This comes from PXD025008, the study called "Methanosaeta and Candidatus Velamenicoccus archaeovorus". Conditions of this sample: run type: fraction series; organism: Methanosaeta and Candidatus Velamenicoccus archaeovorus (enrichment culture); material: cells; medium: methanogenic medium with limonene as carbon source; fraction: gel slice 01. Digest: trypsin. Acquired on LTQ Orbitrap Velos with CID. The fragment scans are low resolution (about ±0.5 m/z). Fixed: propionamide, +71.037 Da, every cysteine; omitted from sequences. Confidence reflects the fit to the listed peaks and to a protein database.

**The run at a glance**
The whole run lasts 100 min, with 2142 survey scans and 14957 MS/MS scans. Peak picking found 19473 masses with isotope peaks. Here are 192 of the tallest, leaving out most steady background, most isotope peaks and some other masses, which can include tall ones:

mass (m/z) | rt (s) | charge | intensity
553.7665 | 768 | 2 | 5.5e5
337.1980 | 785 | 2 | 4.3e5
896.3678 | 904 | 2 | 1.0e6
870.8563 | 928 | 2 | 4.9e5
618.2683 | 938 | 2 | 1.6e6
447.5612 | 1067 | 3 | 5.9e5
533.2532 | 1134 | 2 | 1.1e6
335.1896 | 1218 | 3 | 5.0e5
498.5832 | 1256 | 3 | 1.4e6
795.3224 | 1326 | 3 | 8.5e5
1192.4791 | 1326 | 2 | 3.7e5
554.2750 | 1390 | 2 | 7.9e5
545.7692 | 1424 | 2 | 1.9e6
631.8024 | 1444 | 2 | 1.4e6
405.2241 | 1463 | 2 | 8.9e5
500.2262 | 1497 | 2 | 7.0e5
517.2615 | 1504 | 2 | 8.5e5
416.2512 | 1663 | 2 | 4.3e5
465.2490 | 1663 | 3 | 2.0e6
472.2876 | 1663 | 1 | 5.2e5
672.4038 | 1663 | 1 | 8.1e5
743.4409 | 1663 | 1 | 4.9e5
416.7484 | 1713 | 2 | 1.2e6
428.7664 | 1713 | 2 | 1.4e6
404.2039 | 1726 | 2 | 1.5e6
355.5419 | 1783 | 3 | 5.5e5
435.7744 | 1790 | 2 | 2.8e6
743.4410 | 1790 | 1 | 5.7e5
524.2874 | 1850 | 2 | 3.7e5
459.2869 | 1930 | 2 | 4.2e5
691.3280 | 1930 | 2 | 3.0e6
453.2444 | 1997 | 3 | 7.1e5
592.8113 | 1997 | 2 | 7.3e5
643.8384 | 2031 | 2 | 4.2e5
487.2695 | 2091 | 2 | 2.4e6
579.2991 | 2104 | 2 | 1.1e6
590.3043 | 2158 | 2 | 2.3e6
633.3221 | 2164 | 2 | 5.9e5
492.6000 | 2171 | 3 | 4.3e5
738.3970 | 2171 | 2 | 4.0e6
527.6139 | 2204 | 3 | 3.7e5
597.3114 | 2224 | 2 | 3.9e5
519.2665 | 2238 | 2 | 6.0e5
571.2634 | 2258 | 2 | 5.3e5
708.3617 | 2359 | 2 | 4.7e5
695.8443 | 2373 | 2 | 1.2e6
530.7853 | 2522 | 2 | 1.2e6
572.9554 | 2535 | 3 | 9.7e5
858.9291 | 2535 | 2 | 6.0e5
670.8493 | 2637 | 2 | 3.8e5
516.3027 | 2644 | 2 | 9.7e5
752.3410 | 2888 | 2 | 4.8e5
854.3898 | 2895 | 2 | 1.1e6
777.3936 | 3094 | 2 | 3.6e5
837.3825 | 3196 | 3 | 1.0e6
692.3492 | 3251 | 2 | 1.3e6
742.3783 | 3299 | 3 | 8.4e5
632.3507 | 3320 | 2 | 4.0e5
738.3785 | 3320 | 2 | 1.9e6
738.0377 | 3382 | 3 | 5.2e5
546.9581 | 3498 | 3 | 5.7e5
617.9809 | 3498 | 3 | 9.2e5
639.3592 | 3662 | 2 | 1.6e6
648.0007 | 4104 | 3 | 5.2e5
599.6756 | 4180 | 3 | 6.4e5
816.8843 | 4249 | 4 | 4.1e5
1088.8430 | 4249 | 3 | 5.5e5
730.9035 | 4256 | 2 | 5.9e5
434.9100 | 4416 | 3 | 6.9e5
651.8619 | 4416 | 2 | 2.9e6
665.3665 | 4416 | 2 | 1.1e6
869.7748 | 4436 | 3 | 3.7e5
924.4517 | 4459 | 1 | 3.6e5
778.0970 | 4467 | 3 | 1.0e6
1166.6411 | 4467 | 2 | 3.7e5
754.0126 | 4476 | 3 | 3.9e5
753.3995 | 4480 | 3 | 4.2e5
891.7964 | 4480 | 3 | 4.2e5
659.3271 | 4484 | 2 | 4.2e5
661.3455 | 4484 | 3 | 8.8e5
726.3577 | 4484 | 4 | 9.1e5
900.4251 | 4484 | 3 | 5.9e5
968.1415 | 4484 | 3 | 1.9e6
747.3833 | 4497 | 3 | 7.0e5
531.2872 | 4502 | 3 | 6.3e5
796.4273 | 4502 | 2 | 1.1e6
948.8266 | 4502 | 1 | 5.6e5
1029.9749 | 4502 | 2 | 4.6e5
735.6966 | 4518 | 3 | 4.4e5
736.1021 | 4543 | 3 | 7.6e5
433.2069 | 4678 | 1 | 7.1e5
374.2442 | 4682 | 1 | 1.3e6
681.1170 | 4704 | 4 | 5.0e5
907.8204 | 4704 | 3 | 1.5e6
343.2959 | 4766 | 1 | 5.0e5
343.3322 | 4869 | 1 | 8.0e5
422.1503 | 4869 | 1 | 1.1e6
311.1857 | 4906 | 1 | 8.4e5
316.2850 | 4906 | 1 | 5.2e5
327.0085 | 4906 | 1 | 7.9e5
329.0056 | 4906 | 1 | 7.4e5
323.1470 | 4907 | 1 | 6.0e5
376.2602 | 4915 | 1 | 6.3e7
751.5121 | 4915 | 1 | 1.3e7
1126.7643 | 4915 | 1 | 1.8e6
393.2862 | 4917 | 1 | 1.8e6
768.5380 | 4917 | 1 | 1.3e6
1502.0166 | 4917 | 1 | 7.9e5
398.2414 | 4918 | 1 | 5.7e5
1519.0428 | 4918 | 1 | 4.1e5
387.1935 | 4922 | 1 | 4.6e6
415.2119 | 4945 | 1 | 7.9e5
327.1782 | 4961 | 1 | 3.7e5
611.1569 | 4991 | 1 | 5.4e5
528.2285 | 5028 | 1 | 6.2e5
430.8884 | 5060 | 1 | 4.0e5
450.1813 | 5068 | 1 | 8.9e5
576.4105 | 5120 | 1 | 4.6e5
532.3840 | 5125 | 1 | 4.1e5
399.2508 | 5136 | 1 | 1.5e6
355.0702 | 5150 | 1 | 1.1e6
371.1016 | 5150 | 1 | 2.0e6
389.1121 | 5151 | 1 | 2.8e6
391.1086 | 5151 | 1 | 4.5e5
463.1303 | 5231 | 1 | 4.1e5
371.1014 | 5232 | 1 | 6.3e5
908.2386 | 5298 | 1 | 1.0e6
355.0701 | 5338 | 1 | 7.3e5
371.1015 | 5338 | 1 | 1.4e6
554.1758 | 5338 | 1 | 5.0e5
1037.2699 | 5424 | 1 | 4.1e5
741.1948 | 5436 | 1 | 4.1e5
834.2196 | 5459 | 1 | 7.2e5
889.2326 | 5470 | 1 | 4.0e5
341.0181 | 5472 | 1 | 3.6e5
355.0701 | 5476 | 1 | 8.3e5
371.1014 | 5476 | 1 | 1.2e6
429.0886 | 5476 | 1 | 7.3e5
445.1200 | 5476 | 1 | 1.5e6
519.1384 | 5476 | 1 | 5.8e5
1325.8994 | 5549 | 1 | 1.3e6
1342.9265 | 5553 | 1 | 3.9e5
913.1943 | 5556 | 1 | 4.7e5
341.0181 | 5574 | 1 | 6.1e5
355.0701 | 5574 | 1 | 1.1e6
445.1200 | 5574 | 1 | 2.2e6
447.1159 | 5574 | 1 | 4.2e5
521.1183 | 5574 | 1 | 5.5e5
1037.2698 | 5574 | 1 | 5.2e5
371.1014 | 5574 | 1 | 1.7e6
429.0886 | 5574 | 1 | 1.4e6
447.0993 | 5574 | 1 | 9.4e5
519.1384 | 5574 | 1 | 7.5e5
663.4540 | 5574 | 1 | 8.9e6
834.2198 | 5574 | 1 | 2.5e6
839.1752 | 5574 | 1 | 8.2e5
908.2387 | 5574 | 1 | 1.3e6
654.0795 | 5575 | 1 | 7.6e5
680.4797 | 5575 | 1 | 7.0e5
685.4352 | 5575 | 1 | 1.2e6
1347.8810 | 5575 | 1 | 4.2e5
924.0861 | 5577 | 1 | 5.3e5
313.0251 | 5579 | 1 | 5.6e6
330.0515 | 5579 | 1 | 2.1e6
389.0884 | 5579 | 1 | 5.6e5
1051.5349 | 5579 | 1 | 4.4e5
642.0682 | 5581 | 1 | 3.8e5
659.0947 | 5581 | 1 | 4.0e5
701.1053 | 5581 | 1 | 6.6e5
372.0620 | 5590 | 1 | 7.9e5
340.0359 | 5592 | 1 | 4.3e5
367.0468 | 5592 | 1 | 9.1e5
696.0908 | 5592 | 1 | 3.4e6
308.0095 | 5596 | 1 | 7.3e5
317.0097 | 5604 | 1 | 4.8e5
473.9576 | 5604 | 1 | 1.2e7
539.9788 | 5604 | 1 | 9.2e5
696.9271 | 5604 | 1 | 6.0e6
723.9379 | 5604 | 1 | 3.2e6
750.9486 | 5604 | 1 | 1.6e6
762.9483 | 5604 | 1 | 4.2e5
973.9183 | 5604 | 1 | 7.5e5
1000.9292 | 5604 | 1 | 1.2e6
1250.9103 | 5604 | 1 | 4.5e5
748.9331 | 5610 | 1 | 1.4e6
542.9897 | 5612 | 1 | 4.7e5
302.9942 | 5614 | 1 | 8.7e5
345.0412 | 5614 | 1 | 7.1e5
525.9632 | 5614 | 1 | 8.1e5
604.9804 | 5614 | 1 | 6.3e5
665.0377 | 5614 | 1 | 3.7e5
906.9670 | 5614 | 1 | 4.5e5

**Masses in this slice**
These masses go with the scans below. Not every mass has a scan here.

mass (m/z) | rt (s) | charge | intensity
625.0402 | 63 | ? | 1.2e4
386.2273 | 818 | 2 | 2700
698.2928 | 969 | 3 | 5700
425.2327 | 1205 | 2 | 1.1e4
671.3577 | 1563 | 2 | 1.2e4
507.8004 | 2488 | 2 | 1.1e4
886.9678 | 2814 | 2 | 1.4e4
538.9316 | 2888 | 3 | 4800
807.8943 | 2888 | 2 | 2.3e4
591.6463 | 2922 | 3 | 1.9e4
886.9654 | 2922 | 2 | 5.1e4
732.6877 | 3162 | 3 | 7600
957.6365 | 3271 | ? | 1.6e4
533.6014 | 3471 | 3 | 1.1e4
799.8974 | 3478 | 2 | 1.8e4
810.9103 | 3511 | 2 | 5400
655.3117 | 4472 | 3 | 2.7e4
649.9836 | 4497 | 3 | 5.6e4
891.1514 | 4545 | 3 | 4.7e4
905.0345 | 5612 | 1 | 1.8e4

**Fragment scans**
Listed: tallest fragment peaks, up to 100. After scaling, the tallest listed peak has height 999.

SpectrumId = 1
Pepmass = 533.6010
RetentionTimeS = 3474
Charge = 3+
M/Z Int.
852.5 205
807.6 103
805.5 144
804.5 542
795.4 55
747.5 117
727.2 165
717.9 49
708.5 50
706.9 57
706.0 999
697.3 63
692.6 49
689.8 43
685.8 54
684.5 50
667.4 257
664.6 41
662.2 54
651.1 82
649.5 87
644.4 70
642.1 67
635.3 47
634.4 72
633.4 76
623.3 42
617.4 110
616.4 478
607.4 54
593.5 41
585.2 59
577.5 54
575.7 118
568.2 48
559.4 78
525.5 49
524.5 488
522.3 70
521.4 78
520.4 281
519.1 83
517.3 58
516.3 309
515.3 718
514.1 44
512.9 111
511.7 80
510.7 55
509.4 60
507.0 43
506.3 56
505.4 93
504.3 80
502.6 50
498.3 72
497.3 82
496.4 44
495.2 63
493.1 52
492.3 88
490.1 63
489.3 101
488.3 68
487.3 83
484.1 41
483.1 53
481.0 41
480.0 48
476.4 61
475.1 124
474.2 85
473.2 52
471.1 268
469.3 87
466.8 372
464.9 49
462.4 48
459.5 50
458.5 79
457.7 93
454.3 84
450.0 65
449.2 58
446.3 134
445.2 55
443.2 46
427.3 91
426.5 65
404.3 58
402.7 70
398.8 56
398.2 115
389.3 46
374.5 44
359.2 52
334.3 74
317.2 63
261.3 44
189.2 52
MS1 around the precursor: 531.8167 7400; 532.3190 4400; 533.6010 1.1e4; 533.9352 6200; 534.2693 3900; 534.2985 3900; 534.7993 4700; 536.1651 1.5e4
Interpretation: TSPYAFQGMGLEGLK - very strong, 99%
Ions assigned: {"y4": 446.3, "y5": 559.4, "y6": 616.4, "y7": 747.5, "y8": 804.5, "y9^2+": 466.8, "y11^2+": 575.7, "y13^2+": 706.0, "b2": 189.2, "b4": 449.2, "b5": 520.4, "b6": 667.4, "b7": 795.4, "b7^2+": 398.2, "b8": 852.5, "b14^2+": 727.2, "b9^2+ or a5": 492.3, "b5 13C": 521.4, "y6 13C": 617.4, "y8 13C": 805.5}

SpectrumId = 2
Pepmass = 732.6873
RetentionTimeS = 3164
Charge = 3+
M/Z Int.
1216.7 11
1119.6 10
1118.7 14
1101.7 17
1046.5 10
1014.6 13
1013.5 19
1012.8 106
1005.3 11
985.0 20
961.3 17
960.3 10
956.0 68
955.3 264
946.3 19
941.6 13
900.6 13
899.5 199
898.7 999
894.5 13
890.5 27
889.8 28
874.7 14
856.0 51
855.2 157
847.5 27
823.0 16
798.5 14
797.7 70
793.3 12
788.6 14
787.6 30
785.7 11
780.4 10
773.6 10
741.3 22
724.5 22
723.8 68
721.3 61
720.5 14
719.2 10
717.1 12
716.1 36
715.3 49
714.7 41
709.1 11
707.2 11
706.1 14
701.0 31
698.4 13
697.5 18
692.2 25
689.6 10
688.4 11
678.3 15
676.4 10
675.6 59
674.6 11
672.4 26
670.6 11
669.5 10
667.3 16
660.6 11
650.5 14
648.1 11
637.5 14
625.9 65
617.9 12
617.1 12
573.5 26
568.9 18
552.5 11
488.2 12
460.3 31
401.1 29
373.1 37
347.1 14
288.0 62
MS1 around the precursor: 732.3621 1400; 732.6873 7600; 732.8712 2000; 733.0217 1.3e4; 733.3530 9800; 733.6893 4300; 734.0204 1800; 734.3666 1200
Interpretation: DGDISDIMVNNKDQVYIEK - very strong, 99%
Ions assigned: {"y10^2+": 625.9, "y13^2+": 797.7, "y14^2+": 855.2, "y15^2+": 898.7, "y16^2+": 955.3, "y17^2+": 1012.8, "b3": 288.0, "b4": 401.1, "a4": 373.1}

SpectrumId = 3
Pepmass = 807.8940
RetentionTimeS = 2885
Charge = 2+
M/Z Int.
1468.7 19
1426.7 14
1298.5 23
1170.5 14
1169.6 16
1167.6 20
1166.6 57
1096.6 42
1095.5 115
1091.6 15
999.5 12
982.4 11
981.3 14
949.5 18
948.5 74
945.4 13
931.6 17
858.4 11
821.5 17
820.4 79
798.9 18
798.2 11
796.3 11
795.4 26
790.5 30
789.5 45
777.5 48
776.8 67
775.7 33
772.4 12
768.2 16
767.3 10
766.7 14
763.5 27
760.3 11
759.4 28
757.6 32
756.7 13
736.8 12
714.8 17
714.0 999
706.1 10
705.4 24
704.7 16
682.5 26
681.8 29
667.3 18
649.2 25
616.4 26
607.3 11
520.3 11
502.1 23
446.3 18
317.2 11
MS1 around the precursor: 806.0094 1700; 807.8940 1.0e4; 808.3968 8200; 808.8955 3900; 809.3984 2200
Against scan 1, the neutral mass is about 15.99 Da heavier. Shared peaks include that scan's b7, y4 and y6. Moved by the same mass, divided by the ion's charge: scan 1's y7 to 763.5, y8 to 820.4, y13^2+ to 714.0.
Interpretation: TSPYAFQGM[+15.9949]GLEGLK - very strong, 99%
Ions assigned: {"y4": 446.3, "y6": 616.4, "y7": 763.5, "y8": 820.4, "y9": 948.5, "y10": 1095.5, "y11": 1166.6, "y13^2+": 714.0, "y14^2+": 757.6, "b7": 795.4, "b9": 999.5, "b11": 1169.6, "b12": 1298.5, "b14": 1468.7, "b5-H2O": 502.1, "b6-H2O": 649.2, "b7-H2O": 777.5, "b7 13C": 796.3, "y8 13C": 821.5, "y9 13C": 949.5, "y10 13C": 1096.6, "y11 13C": 1167.6, "b11 13C": 1170.5}

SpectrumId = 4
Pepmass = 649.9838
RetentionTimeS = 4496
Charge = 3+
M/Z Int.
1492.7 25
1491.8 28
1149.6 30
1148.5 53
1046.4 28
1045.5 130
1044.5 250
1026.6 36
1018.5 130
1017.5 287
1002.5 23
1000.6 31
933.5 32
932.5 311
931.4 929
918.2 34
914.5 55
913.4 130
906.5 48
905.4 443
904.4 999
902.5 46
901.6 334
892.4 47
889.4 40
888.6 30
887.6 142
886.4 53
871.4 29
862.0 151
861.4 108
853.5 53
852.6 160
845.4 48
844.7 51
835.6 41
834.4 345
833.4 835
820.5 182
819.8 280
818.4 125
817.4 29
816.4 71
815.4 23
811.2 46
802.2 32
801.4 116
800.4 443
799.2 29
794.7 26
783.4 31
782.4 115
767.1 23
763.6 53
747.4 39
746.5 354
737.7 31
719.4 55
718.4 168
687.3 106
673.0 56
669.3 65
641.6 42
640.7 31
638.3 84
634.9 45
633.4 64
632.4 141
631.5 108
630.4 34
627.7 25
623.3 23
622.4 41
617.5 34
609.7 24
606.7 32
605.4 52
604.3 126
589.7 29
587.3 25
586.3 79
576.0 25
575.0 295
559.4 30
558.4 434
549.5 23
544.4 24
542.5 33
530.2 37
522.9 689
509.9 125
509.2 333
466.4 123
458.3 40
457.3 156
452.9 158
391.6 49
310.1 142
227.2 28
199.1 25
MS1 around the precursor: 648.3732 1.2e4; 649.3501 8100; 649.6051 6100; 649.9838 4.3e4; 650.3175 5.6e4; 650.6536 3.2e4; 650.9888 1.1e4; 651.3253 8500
Interpretation: IIDDETLMIADNFFYK - very strong, 99%
Ions assigned: {"y2": 310.1, "y3": 457.3, "y4": 604.3, "y5": 718.4, "y6": 833.4, "y7": 904.4, "y7^2+": 452.9, "y8": 1017.5, "y8^2+": 509.2, "y9": 1148.5, "y9^2+": 575.0, "y10^2+": 631.5, "y14^2+": 861.4, "b2": 227.2, "b6": 687.3, "b7": 800.4, "b8": 931.4, "b8^2+": 466.4, "b9": 1044.5, "b9^2+": 522.9, "b10^2+": 558.4, "b14^2+": 819.8, "b15^2+": 901.6, "y6-H2O": 815.4, "y7-H2O": 886.4, "y14-H2O^2+": 852.6, "b6-H2O": 669.3, "b7-H2O": 782.4, "b8-H2O": 913.4, "b15-H2O^2+": 892.4, "a2": 199.1, "y12^2+ or b13^2+": 746.5, "y3 13C": 458.3, "y4 13C": 605.4, "y5 13C": 719.4, "b7-H2O 13C": 783.4, "b7 13C": 801.4, "y6 13C": 834.4, "y7 13C": 905.4, "b8-H2O 13C": 914.5, "b8 13C": 932.5, "y8 13C": 1018.5, "b9 13C": 1045.5, "y9 13C": 1149.6}

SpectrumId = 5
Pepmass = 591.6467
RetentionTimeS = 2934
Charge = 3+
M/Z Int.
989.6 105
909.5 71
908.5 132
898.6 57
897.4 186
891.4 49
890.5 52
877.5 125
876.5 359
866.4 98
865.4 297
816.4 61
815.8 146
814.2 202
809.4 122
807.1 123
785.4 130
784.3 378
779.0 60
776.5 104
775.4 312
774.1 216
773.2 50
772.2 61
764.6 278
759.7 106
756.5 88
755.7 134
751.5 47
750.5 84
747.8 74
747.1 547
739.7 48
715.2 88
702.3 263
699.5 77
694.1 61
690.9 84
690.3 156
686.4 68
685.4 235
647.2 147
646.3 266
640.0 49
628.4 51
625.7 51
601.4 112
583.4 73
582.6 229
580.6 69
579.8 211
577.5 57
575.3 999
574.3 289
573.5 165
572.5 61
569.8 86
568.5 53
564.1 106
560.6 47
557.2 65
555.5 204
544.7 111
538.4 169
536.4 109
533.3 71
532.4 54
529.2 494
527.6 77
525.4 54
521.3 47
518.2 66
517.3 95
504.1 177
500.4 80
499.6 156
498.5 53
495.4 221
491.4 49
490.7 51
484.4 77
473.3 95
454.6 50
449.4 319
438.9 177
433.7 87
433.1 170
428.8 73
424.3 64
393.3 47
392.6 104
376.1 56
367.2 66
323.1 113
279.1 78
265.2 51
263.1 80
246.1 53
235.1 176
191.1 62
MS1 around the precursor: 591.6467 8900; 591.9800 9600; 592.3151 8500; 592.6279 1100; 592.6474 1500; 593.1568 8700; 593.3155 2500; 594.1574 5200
Interpretation: AAIDSGAVVITEEDGVVK - very strong, 99%
Ions assigned: {"y2": 246.1, "y5": 517.3, "y6": 646.3, "y7": 775.4, "y8": 876.5, "y8^2+": 438.9, "y9": 989.6, "y9^2+": 495.4, "y15^2+": 759.7, "b8": 685.4, "b9": 784.3, "b10": 897.4, "b10^2+": 449.4, "b16^2+": 764.6, "b17^2+": 814.2, "b12-H2O^2+": 555.5, "y6 13C": 647.2, "y7 13C": 776.5, "b9 13C": 785.4, "y8 13C": 877.5, "b10 13C": 898.6}

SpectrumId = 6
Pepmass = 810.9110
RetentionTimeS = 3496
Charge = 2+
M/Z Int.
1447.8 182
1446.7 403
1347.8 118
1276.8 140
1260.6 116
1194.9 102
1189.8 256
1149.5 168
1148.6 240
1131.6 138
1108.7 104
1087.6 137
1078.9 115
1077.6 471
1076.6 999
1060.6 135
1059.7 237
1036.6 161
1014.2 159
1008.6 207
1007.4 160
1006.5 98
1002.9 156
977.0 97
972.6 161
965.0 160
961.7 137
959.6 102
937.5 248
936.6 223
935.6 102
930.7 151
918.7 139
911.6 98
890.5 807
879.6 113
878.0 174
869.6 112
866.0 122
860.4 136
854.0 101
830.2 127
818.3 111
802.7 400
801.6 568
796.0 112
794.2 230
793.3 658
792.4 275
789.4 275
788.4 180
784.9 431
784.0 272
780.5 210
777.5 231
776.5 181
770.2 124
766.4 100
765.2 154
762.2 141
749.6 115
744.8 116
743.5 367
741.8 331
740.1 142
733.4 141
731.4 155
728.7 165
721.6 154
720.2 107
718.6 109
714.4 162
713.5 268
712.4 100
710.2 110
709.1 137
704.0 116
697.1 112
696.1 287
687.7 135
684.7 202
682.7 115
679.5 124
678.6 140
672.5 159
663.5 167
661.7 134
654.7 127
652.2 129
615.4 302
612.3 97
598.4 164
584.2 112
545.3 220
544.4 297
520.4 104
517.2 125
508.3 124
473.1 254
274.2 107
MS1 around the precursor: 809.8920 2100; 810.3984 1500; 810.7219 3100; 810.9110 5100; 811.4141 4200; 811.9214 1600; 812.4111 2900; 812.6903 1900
Interpretation: TESNLWFQAAQAVR - very strong, 99%
Ions assigned: {"y2": 274.2, "y5": 544.4, "y6": 615.4, "y7": 743.5, "y8": 890.5, "y9": 1076.6, "y10": 1189.8, "y12^2+": 696.1, "b6": 731.4, "b8": 1006.5, "b10": 1148.6, "b13": 1446.7, "b7-H2O": 860.4, "b10-NH3": 1131.6, "a5": 517.2, "prec-H2O^2+": 801.6, "y9 13C": 1077.6, "b10 13C": 1149.5, "b13 13C": 1447.8}

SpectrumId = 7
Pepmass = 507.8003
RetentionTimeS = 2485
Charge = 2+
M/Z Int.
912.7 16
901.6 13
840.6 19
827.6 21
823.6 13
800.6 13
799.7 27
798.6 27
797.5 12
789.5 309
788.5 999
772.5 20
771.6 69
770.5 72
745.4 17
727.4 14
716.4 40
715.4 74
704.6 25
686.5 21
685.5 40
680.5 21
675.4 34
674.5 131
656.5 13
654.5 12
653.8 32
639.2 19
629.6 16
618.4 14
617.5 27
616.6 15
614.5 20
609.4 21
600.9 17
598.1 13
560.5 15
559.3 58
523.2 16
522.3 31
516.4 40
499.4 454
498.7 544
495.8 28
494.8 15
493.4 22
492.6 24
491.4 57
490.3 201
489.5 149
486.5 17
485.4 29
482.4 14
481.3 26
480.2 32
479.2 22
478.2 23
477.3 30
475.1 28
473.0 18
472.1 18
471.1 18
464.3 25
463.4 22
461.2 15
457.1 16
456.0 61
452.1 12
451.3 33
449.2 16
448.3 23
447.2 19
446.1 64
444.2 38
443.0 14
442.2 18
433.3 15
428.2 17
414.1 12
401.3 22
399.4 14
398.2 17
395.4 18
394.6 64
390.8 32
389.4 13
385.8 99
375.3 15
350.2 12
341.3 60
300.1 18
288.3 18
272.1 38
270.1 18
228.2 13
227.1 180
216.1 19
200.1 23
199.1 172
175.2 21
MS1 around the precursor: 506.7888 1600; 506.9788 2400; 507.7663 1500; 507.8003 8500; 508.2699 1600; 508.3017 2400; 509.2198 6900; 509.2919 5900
Interpretation: LINGTDLIR - very strong, 99%
Ions assigned: {"y1": 175.2, "y3": 401.3, "y4": 516.4, "y5": 617.5, "y6": 674.5, "y7": 788.5, "b2": 227.1, "b3": 341.3, "b6": 614.5, "y7-H2O": 770.5, "y7-H2O^2+": 385.8, "a2": 199.1, "prec-H2O^2+": 498.7, "y5 13C": 618.4, "y6 13C": 675.4, "y7 13C": 789.5}

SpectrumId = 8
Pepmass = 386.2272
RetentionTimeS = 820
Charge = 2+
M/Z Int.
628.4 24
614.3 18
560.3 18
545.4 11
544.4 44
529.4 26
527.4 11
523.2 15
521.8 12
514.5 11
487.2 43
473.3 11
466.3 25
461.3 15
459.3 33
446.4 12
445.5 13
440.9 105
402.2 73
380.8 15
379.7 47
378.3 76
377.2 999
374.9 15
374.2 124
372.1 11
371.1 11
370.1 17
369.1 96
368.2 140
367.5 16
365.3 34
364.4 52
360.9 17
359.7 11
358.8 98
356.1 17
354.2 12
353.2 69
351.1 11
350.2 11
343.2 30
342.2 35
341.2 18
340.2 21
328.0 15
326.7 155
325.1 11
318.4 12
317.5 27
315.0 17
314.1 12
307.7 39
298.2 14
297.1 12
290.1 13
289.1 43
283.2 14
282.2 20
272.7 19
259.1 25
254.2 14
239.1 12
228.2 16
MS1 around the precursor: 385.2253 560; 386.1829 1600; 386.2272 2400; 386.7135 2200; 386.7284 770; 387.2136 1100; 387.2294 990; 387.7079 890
Interpretation: none found

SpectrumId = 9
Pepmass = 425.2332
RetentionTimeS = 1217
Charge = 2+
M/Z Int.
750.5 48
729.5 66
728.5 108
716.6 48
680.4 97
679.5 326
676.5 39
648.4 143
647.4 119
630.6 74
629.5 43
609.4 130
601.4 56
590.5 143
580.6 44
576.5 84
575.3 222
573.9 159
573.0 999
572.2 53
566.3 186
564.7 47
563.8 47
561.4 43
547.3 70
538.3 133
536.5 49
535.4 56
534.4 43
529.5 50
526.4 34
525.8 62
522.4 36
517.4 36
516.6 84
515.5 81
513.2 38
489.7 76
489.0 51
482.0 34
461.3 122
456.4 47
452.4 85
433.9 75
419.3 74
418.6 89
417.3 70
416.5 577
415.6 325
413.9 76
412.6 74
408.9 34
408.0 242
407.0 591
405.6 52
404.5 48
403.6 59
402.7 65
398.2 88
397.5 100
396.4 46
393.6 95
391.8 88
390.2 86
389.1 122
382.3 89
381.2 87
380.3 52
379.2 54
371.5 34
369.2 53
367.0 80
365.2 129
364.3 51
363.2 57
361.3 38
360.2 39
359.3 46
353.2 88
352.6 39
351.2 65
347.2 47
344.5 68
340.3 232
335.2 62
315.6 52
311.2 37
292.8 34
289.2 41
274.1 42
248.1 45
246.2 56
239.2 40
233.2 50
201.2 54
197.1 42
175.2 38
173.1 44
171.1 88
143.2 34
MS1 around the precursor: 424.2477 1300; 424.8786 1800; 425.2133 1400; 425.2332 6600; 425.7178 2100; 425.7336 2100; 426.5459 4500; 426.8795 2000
Interpretation: VAINYNR - very strong, 98%
Ions assigned: {"y1": 175.2, "y2": 289.2, "y3": 452.4, "y4": 566.3, "y5": 679.5, "y5^2+": 340.3, "y6": 750.5, "b2": 171.1, "b5": 561.4, "b4-NH3": 381.2, "a2": 143.2, "prec-H2O^2+": 416.5, "y5 13C": 680.4}

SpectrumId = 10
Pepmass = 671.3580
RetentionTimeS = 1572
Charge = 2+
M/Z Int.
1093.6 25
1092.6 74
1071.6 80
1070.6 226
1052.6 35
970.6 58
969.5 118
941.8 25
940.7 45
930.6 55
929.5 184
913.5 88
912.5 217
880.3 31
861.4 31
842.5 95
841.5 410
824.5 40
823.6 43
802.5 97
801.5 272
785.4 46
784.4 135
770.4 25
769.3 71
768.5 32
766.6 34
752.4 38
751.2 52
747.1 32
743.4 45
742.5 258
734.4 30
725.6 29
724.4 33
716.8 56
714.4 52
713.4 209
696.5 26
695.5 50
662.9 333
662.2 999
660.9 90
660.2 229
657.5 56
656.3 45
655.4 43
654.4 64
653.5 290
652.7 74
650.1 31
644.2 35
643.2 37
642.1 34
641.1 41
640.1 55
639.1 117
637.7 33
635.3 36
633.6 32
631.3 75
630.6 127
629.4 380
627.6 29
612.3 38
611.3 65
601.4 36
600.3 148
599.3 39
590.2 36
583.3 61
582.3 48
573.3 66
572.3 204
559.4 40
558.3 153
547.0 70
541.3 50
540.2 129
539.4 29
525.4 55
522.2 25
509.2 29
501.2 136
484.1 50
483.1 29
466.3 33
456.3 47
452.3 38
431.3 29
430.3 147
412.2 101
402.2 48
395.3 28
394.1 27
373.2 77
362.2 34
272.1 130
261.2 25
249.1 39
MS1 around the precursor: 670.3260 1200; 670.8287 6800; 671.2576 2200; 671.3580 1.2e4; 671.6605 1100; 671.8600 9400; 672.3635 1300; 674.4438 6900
Interpretation: ASDQVVIAQGTPR - very strong, 99%
Ions assigned: {"y2": 272.1, "y3": 373.2, "y4": 430.3, "y5": 558.3, "y6": 629.4, "y7": 742.5, "y8": 841.5, "b4": 402.2, "b5": 501.2, "b6": 600.3, "b7": 713.4, "b8": 784.4, "b9": 912.5, "b10": 969.5, "b11": 1070.6, "y6-H2O": 611.3, "y7-H2O": 724.4, "b5-H2O": 483.1, "b5-NH3": 484.1, "b6-H2O": 582.3, "b6-NH3": 583.3, "b7-H2O": 695.5, "b11-H2O": 1052.6, "a6": 572.3, "y4-H2O or y8-H2O^2+": 412.2, "prec-H2O^2+": 662.2, "y4 13C": 431.3, "y5 13C": 559.4, "b6 13C": 601.4, "y6 13C": 630.6, "b7 13C": 714.4, "y7 13C": 743.4, "b8 13C": 785.4, "y8 13C": 842.5, "b9 13C": 913.5, "b10 13C": 970.6, "b11 13C": 1071.6}

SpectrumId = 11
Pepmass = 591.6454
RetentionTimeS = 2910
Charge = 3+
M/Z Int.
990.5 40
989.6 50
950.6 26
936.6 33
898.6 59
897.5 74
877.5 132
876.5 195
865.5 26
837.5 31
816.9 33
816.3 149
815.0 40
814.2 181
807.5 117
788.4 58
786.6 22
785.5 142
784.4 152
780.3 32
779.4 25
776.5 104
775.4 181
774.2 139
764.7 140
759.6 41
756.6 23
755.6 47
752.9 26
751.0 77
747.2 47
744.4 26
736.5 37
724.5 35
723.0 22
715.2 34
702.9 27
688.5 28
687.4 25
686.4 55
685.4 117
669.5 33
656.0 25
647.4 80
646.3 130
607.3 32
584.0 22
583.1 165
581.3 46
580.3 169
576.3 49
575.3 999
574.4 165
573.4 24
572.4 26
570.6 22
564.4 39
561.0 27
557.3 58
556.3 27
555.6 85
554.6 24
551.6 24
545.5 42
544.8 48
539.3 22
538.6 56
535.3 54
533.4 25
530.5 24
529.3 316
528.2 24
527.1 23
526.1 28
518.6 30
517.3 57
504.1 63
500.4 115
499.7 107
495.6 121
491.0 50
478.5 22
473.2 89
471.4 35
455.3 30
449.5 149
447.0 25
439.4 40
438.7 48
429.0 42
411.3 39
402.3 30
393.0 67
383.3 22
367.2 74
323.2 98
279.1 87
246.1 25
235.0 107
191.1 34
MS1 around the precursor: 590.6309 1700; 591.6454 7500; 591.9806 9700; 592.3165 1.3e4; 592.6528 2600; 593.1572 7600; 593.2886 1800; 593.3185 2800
The same precursor as scan 5 and at about the same time. Shared peaks include that scan's b16^2+, b17^2+, y2, y5, y6, y7, y8 and y9^2+.
Interpretation: AAIDSGAVVITEEDGVVK - very strong, 99%
Ions assigned: {"y2": 246.1, "y4": 402.3, "y5": 517.3, "y6": 646.3, "y7": 775.4, "y8": 876.5, "y9^2+": 495.6, "y10^2+": 544.8, "y16^2+": 816.3, "b8": 685.4, "b9": 784.4, "b10": 897.5, "b10^2+": 449.5, "b11^2+": 499.7, "b16^2+": 764.7, "b17^2+": 814.2, "y7 13C": 776.5, "y8 13C": 877.5}

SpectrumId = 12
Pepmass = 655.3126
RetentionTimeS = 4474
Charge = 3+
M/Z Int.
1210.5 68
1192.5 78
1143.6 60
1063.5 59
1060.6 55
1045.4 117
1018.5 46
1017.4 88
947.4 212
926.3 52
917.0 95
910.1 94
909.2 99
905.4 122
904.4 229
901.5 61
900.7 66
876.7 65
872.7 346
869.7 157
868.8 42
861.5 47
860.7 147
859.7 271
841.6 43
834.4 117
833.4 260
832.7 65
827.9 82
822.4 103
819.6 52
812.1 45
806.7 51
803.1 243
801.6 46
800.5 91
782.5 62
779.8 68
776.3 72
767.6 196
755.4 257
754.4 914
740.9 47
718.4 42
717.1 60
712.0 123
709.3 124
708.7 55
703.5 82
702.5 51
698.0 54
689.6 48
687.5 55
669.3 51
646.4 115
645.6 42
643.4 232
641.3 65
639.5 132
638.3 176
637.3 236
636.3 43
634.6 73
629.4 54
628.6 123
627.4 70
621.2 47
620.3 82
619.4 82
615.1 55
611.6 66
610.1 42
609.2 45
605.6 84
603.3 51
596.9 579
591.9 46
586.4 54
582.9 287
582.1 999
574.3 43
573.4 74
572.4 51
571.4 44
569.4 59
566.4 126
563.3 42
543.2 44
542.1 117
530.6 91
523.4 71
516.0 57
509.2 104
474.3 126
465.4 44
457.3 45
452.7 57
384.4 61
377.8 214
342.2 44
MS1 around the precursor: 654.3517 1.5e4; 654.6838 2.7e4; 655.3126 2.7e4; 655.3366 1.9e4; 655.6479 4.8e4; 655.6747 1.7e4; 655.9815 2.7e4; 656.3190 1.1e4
Against scan 4, this peptide measures about 15.99 Da heavier. The peaks in common include that scan's b6, b7, y5, y6, y7, y8 and y8^2+. Shifted by that mass, divided by the ion's charge: scan 4's b8 to 947.4, b8^2+ to 474.3, b9 to 1060.6, b9^2+ to 530.6, b10^2+ to 566.4.
Interpretation: IIDDETLM[+15.9949]IADNFFYK - strong, 90%
Ions assigned: {"y5": 718.4, "y6": 833.4, "y7": 904.4, "y8": 1017.4, "y8^2+": 509.2, "y14^2+": 869.7, "b3": 342.2, "b6": 687.5, "b7": 800.5, "b8": 947.4, "b8^2+": 474.3, "b9": 1060.6, "b9^2+": 530.6, "b10^2+": 566.4, "b14^2+": 827.9, "y13-H2O^2+": 803.1, "y12^2+ or b13^2+": 754.4, "b7 13C": 801.6, "y6 13C": 834.4, "y7 13C": 905.4, "y8 13C": 1018.5}

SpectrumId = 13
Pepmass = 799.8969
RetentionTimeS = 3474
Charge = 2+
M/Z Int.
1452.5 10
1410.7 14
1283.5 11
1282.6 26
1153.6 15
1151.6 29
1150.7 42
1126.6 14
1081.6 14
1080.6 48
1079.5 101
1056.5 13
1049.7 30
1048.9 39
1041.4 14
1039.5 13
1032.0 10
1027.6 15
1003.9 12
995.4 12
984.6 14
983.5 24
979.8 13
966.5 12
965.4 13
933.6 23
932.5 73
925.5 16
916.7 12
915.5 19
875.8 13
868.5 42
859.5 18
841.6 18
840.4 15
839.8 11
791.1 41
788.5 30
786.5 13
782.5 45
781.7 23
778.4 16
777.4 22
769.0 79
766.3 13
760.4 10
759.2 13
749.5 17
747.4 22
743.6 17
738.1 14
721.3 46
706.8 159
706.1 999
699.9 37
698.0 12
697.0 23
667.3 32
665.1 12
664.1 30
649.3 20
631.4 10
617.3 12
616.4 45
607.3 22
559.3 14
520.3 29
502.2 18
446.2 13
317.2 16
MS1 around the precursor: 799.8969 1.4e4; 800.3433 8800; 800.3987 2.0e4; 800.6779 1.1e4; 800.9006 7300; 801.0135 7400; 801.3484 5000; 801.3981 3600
Same neutral mass as scan 1, in a different charge state and at about the same time. The peaks in common include that scan's b5, b6, y6, y7 and y13^2+.
Interpretation: TSPYAFQGMGLEGLK - very strong, 99%
Ions assigned: {"y6": 616.4, "y7": 747.4, "y9": 932.5, "y10": 1079.5, "y11": 1150.7, "y13^2+": 706.1, "b5": 520.3, "b6": 667.3, "b9": 983.5, "b12": 1282.6, "y13-H2O^2+": 697.0, "b7-H2O": 777.4, "prec-H2O^2+": 791.1, "y6 13C": 617.3, "y9 13C": 933.6, "b9 13C": 984.6, "y10 13C": 1080.6, "y11 13C": 1151.6, "b12 13C": 1283.5}

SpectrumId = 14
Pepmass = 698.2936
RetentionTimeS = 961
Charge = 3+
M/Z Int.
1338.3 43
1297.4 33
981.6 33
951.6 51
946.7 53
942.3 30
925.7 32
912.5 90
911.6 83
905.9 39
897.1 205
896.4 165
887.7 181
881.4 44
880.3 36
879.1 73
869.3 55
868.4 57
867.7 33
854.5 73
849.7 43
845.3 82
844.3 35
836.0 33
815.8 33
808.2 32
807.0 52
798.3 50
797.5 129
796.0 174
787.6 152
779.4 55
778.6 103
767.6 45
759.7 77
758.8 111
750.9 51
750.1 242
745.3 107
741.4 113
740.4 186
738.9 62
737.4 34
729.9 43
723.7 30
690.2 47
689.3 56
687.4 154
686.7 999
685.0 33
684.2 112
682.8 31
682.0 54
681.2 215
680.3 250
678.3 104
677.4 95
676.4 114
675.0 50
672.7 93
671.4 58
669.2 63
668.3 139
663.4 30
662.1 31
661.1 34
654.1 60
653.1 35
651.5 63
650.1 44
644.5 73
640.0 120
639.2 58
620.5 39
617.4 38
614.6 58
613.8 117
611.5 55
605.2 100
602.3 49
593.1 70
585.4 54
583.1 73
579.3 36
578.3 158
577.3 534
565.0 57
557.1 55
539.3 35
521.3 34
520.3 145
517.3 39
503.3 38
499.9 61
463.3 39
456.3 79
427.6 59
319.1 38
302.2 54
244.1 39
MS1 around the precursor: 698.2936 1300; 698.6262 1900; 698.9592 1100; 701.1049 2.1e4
Interpretation: no confident match

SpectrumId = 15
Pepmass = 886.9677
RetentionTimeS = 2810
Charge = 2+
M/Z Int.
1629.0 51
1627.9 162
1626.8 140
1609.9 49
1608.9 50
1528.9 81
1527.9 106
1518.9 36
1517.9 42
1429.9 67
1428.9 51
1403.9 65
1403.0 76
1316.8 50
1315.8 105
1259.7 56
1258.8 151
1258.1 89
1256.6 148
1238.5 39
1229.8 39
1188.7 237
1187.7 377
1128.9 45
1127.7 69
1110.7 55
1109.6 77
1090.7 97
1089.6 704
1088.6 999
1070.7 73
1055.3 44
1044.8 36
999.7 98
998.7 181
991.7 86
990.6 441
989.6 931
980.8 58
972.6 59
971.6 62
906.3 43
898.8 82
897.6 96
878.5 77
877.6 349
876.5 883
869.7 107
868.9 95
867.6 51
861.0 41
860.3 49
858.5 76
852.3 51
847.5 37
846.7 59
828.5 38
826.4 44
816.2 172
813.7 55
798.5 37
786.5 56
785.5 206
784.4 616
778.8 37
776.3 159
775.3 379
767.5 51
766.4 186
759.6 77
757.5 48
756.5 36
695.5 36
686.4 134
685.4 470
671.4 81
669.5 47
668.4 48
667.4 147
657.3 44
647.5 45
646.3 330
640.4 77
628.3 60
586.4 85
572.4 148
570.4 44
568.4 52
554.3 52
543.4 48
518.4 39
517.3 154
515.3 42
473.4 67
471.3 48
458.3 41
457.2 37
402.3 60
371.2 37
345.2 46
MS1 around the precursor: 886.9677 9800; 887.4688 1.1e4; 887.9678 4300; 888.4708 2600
The same neutral mass as scan 5, in a different charge state, but 2 min earlier. The peaks in common include scan 5's b8, b9, b10, y5, y6, y7, y8 and y9.
Interpretation: AAIDSGAVVITEEDGVVK - very strong, 99%
Ions assigned: {"y3": 345.2, "y4": 402.3, "y5": 517.3, "y6": 646.3, "y7": 775.3, "y8": 876.5, "y9": 989.6, "y10": 1088.6, "y11": 1187.7, "y12": 1258.8, "y13": 1315.8, "y15": 1517.9, "y16^2+": 816.2, "b4": 371.2, "b5": 458.3, "b6": 515.3, "b7": 586.4, "b8": 685.4, "b9": 784.4, "b10": 897.6, "b11": 998.7, "b12": 1127.7, "b13": 1256.6, "b16": 1527.9, "b17": 1626.8, "y6-H2O": 628.3, "y7-H2O": 757.5, "y8-H2O": 858.5, "y9-H2O": 971.6, "y10-H2O": 1070.7, "b7-H2O": 568.4, "b8-H2O": 667.4, "b9-H2O": 766.4, "b12-H2O": 1109.6, "b17-H2O": 1608.9, "a8": 657.3, "a9": 756.5, "y5 13C": 518.4, "y6 13C": 647.5, "b8 13C": 686.4, "b9-H2O 13C": 767.5, "y7 13C": 776.3, "b9 13C": 785.5, "y8 13C": 877.6, "y9 13C": 990.6, "b11 13C": 999.7, "y10 13C": 1089.6, "b12-H2O 13C": 1110.7, "b12 13C": 1128.9, "y11 13C": 1188.7, "y12 13C": 1259.7, "y13 13C": 1316.8, "y15 13C": 1518.9, "b16 13C": 1528.9, "b17-H2O 13C": 1609.9, "b17 13C": 1627.9}

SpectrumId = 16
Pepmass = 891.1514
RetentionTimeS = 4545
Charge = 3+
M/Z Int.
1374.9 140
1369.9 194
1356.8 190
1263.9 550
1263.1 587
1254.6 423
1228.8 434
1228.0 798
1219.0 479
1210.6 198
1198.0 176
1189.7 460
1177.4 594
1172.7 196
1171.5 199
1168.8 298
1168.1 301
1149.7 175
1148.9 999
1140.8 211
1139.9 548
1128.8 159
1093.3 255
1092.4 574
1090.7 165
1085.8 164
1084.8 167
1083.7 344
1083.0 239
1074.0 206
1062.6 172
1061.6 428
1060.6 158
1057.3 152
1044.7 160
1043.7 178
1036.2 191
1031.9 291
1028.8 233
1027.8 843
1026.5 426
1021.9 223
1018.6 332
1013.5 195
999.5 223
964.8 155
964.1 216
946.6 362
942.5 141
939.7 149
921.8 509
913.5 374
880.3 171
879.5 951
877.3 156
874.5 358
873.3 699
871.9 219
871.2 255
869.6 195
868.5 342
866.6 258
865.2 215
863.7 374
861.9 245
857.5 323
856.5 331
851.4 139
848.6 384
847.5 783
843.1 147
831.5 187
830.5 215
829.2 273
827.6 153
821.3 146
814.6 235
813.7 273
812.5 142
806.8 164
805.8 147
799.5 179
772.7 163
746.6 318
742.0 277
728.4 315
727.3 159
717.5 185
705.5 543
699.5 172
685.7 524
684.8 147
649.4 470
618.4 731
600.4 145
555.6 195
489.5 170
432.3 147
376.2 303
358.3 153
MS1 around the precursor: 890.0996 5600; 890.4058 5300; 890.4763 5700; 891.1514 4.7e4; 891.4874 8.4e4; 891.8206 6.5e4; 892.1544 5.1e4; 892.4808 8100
Interpretation: KIQDEISVITLELQDVTQELGTAK - very strong, 99%
Ions assigned: {"y4": 376.2, "y5": 489.5, "y6": 618.4, "y7": 746.6, "y8": 847.5, "y9": 946.6, "y10": 1061.6, "y11": 1189.7, "b8": 913.5, "b9": 1026.5, "b12^2+": 685.7, "b13^2+": 742.0, "b15^2+": 863.7, "b18^2+": 1027.8, "b19^2+": 1092.4, "b20^2+": 1148.9, "b21^2+": 1177.4, "b22^2+": 1228.0, "b23^2+": 1263.1, "y8-NH3": 830.5, "y8 13C": 848.6, "y10 13C": 1062.6}

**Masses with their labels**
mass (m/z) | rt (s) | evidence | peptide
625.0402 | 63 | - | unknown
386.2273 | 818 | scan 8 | unknown
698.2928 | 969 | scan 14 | unknown
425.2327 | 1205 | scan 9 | VAINYNR
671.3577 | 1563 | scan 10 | ASDQVVIAQGTPR
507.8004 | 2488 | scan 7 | LINGTDLIR
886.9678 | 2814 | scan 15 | AAIDSGAVVITEEDGVVK
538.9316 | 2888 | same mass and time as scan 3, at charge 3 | TSPYAFQGM[+15.9949]GLEGLK
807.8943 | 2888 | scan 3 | TSPYAFQGM[+15.9949]GLEGLK
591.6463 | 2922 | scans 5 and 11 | AAIDSGAVVITEEDGVVK
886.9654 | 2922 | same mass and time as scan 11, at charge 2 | AAIDSGAVVITEEDGVVK
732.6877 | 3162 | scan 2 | DGDISDIMVNNKDQVYIEK
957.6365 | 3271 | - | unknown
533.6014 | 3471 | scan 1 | TSPYAFQGMGLEGLK
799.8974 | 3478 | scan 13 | TSPYAFQGMGLEGLK
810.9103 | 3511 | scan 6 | TESNLWFQAAQAVR
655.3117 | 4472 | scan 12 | IIDDETLM[+15.9949]IADNFFYK
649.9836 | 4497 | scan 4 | IIDDETLMIADNFFYK
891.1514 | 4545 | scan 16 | KIQDEISVITLELQDVTQELGTAK
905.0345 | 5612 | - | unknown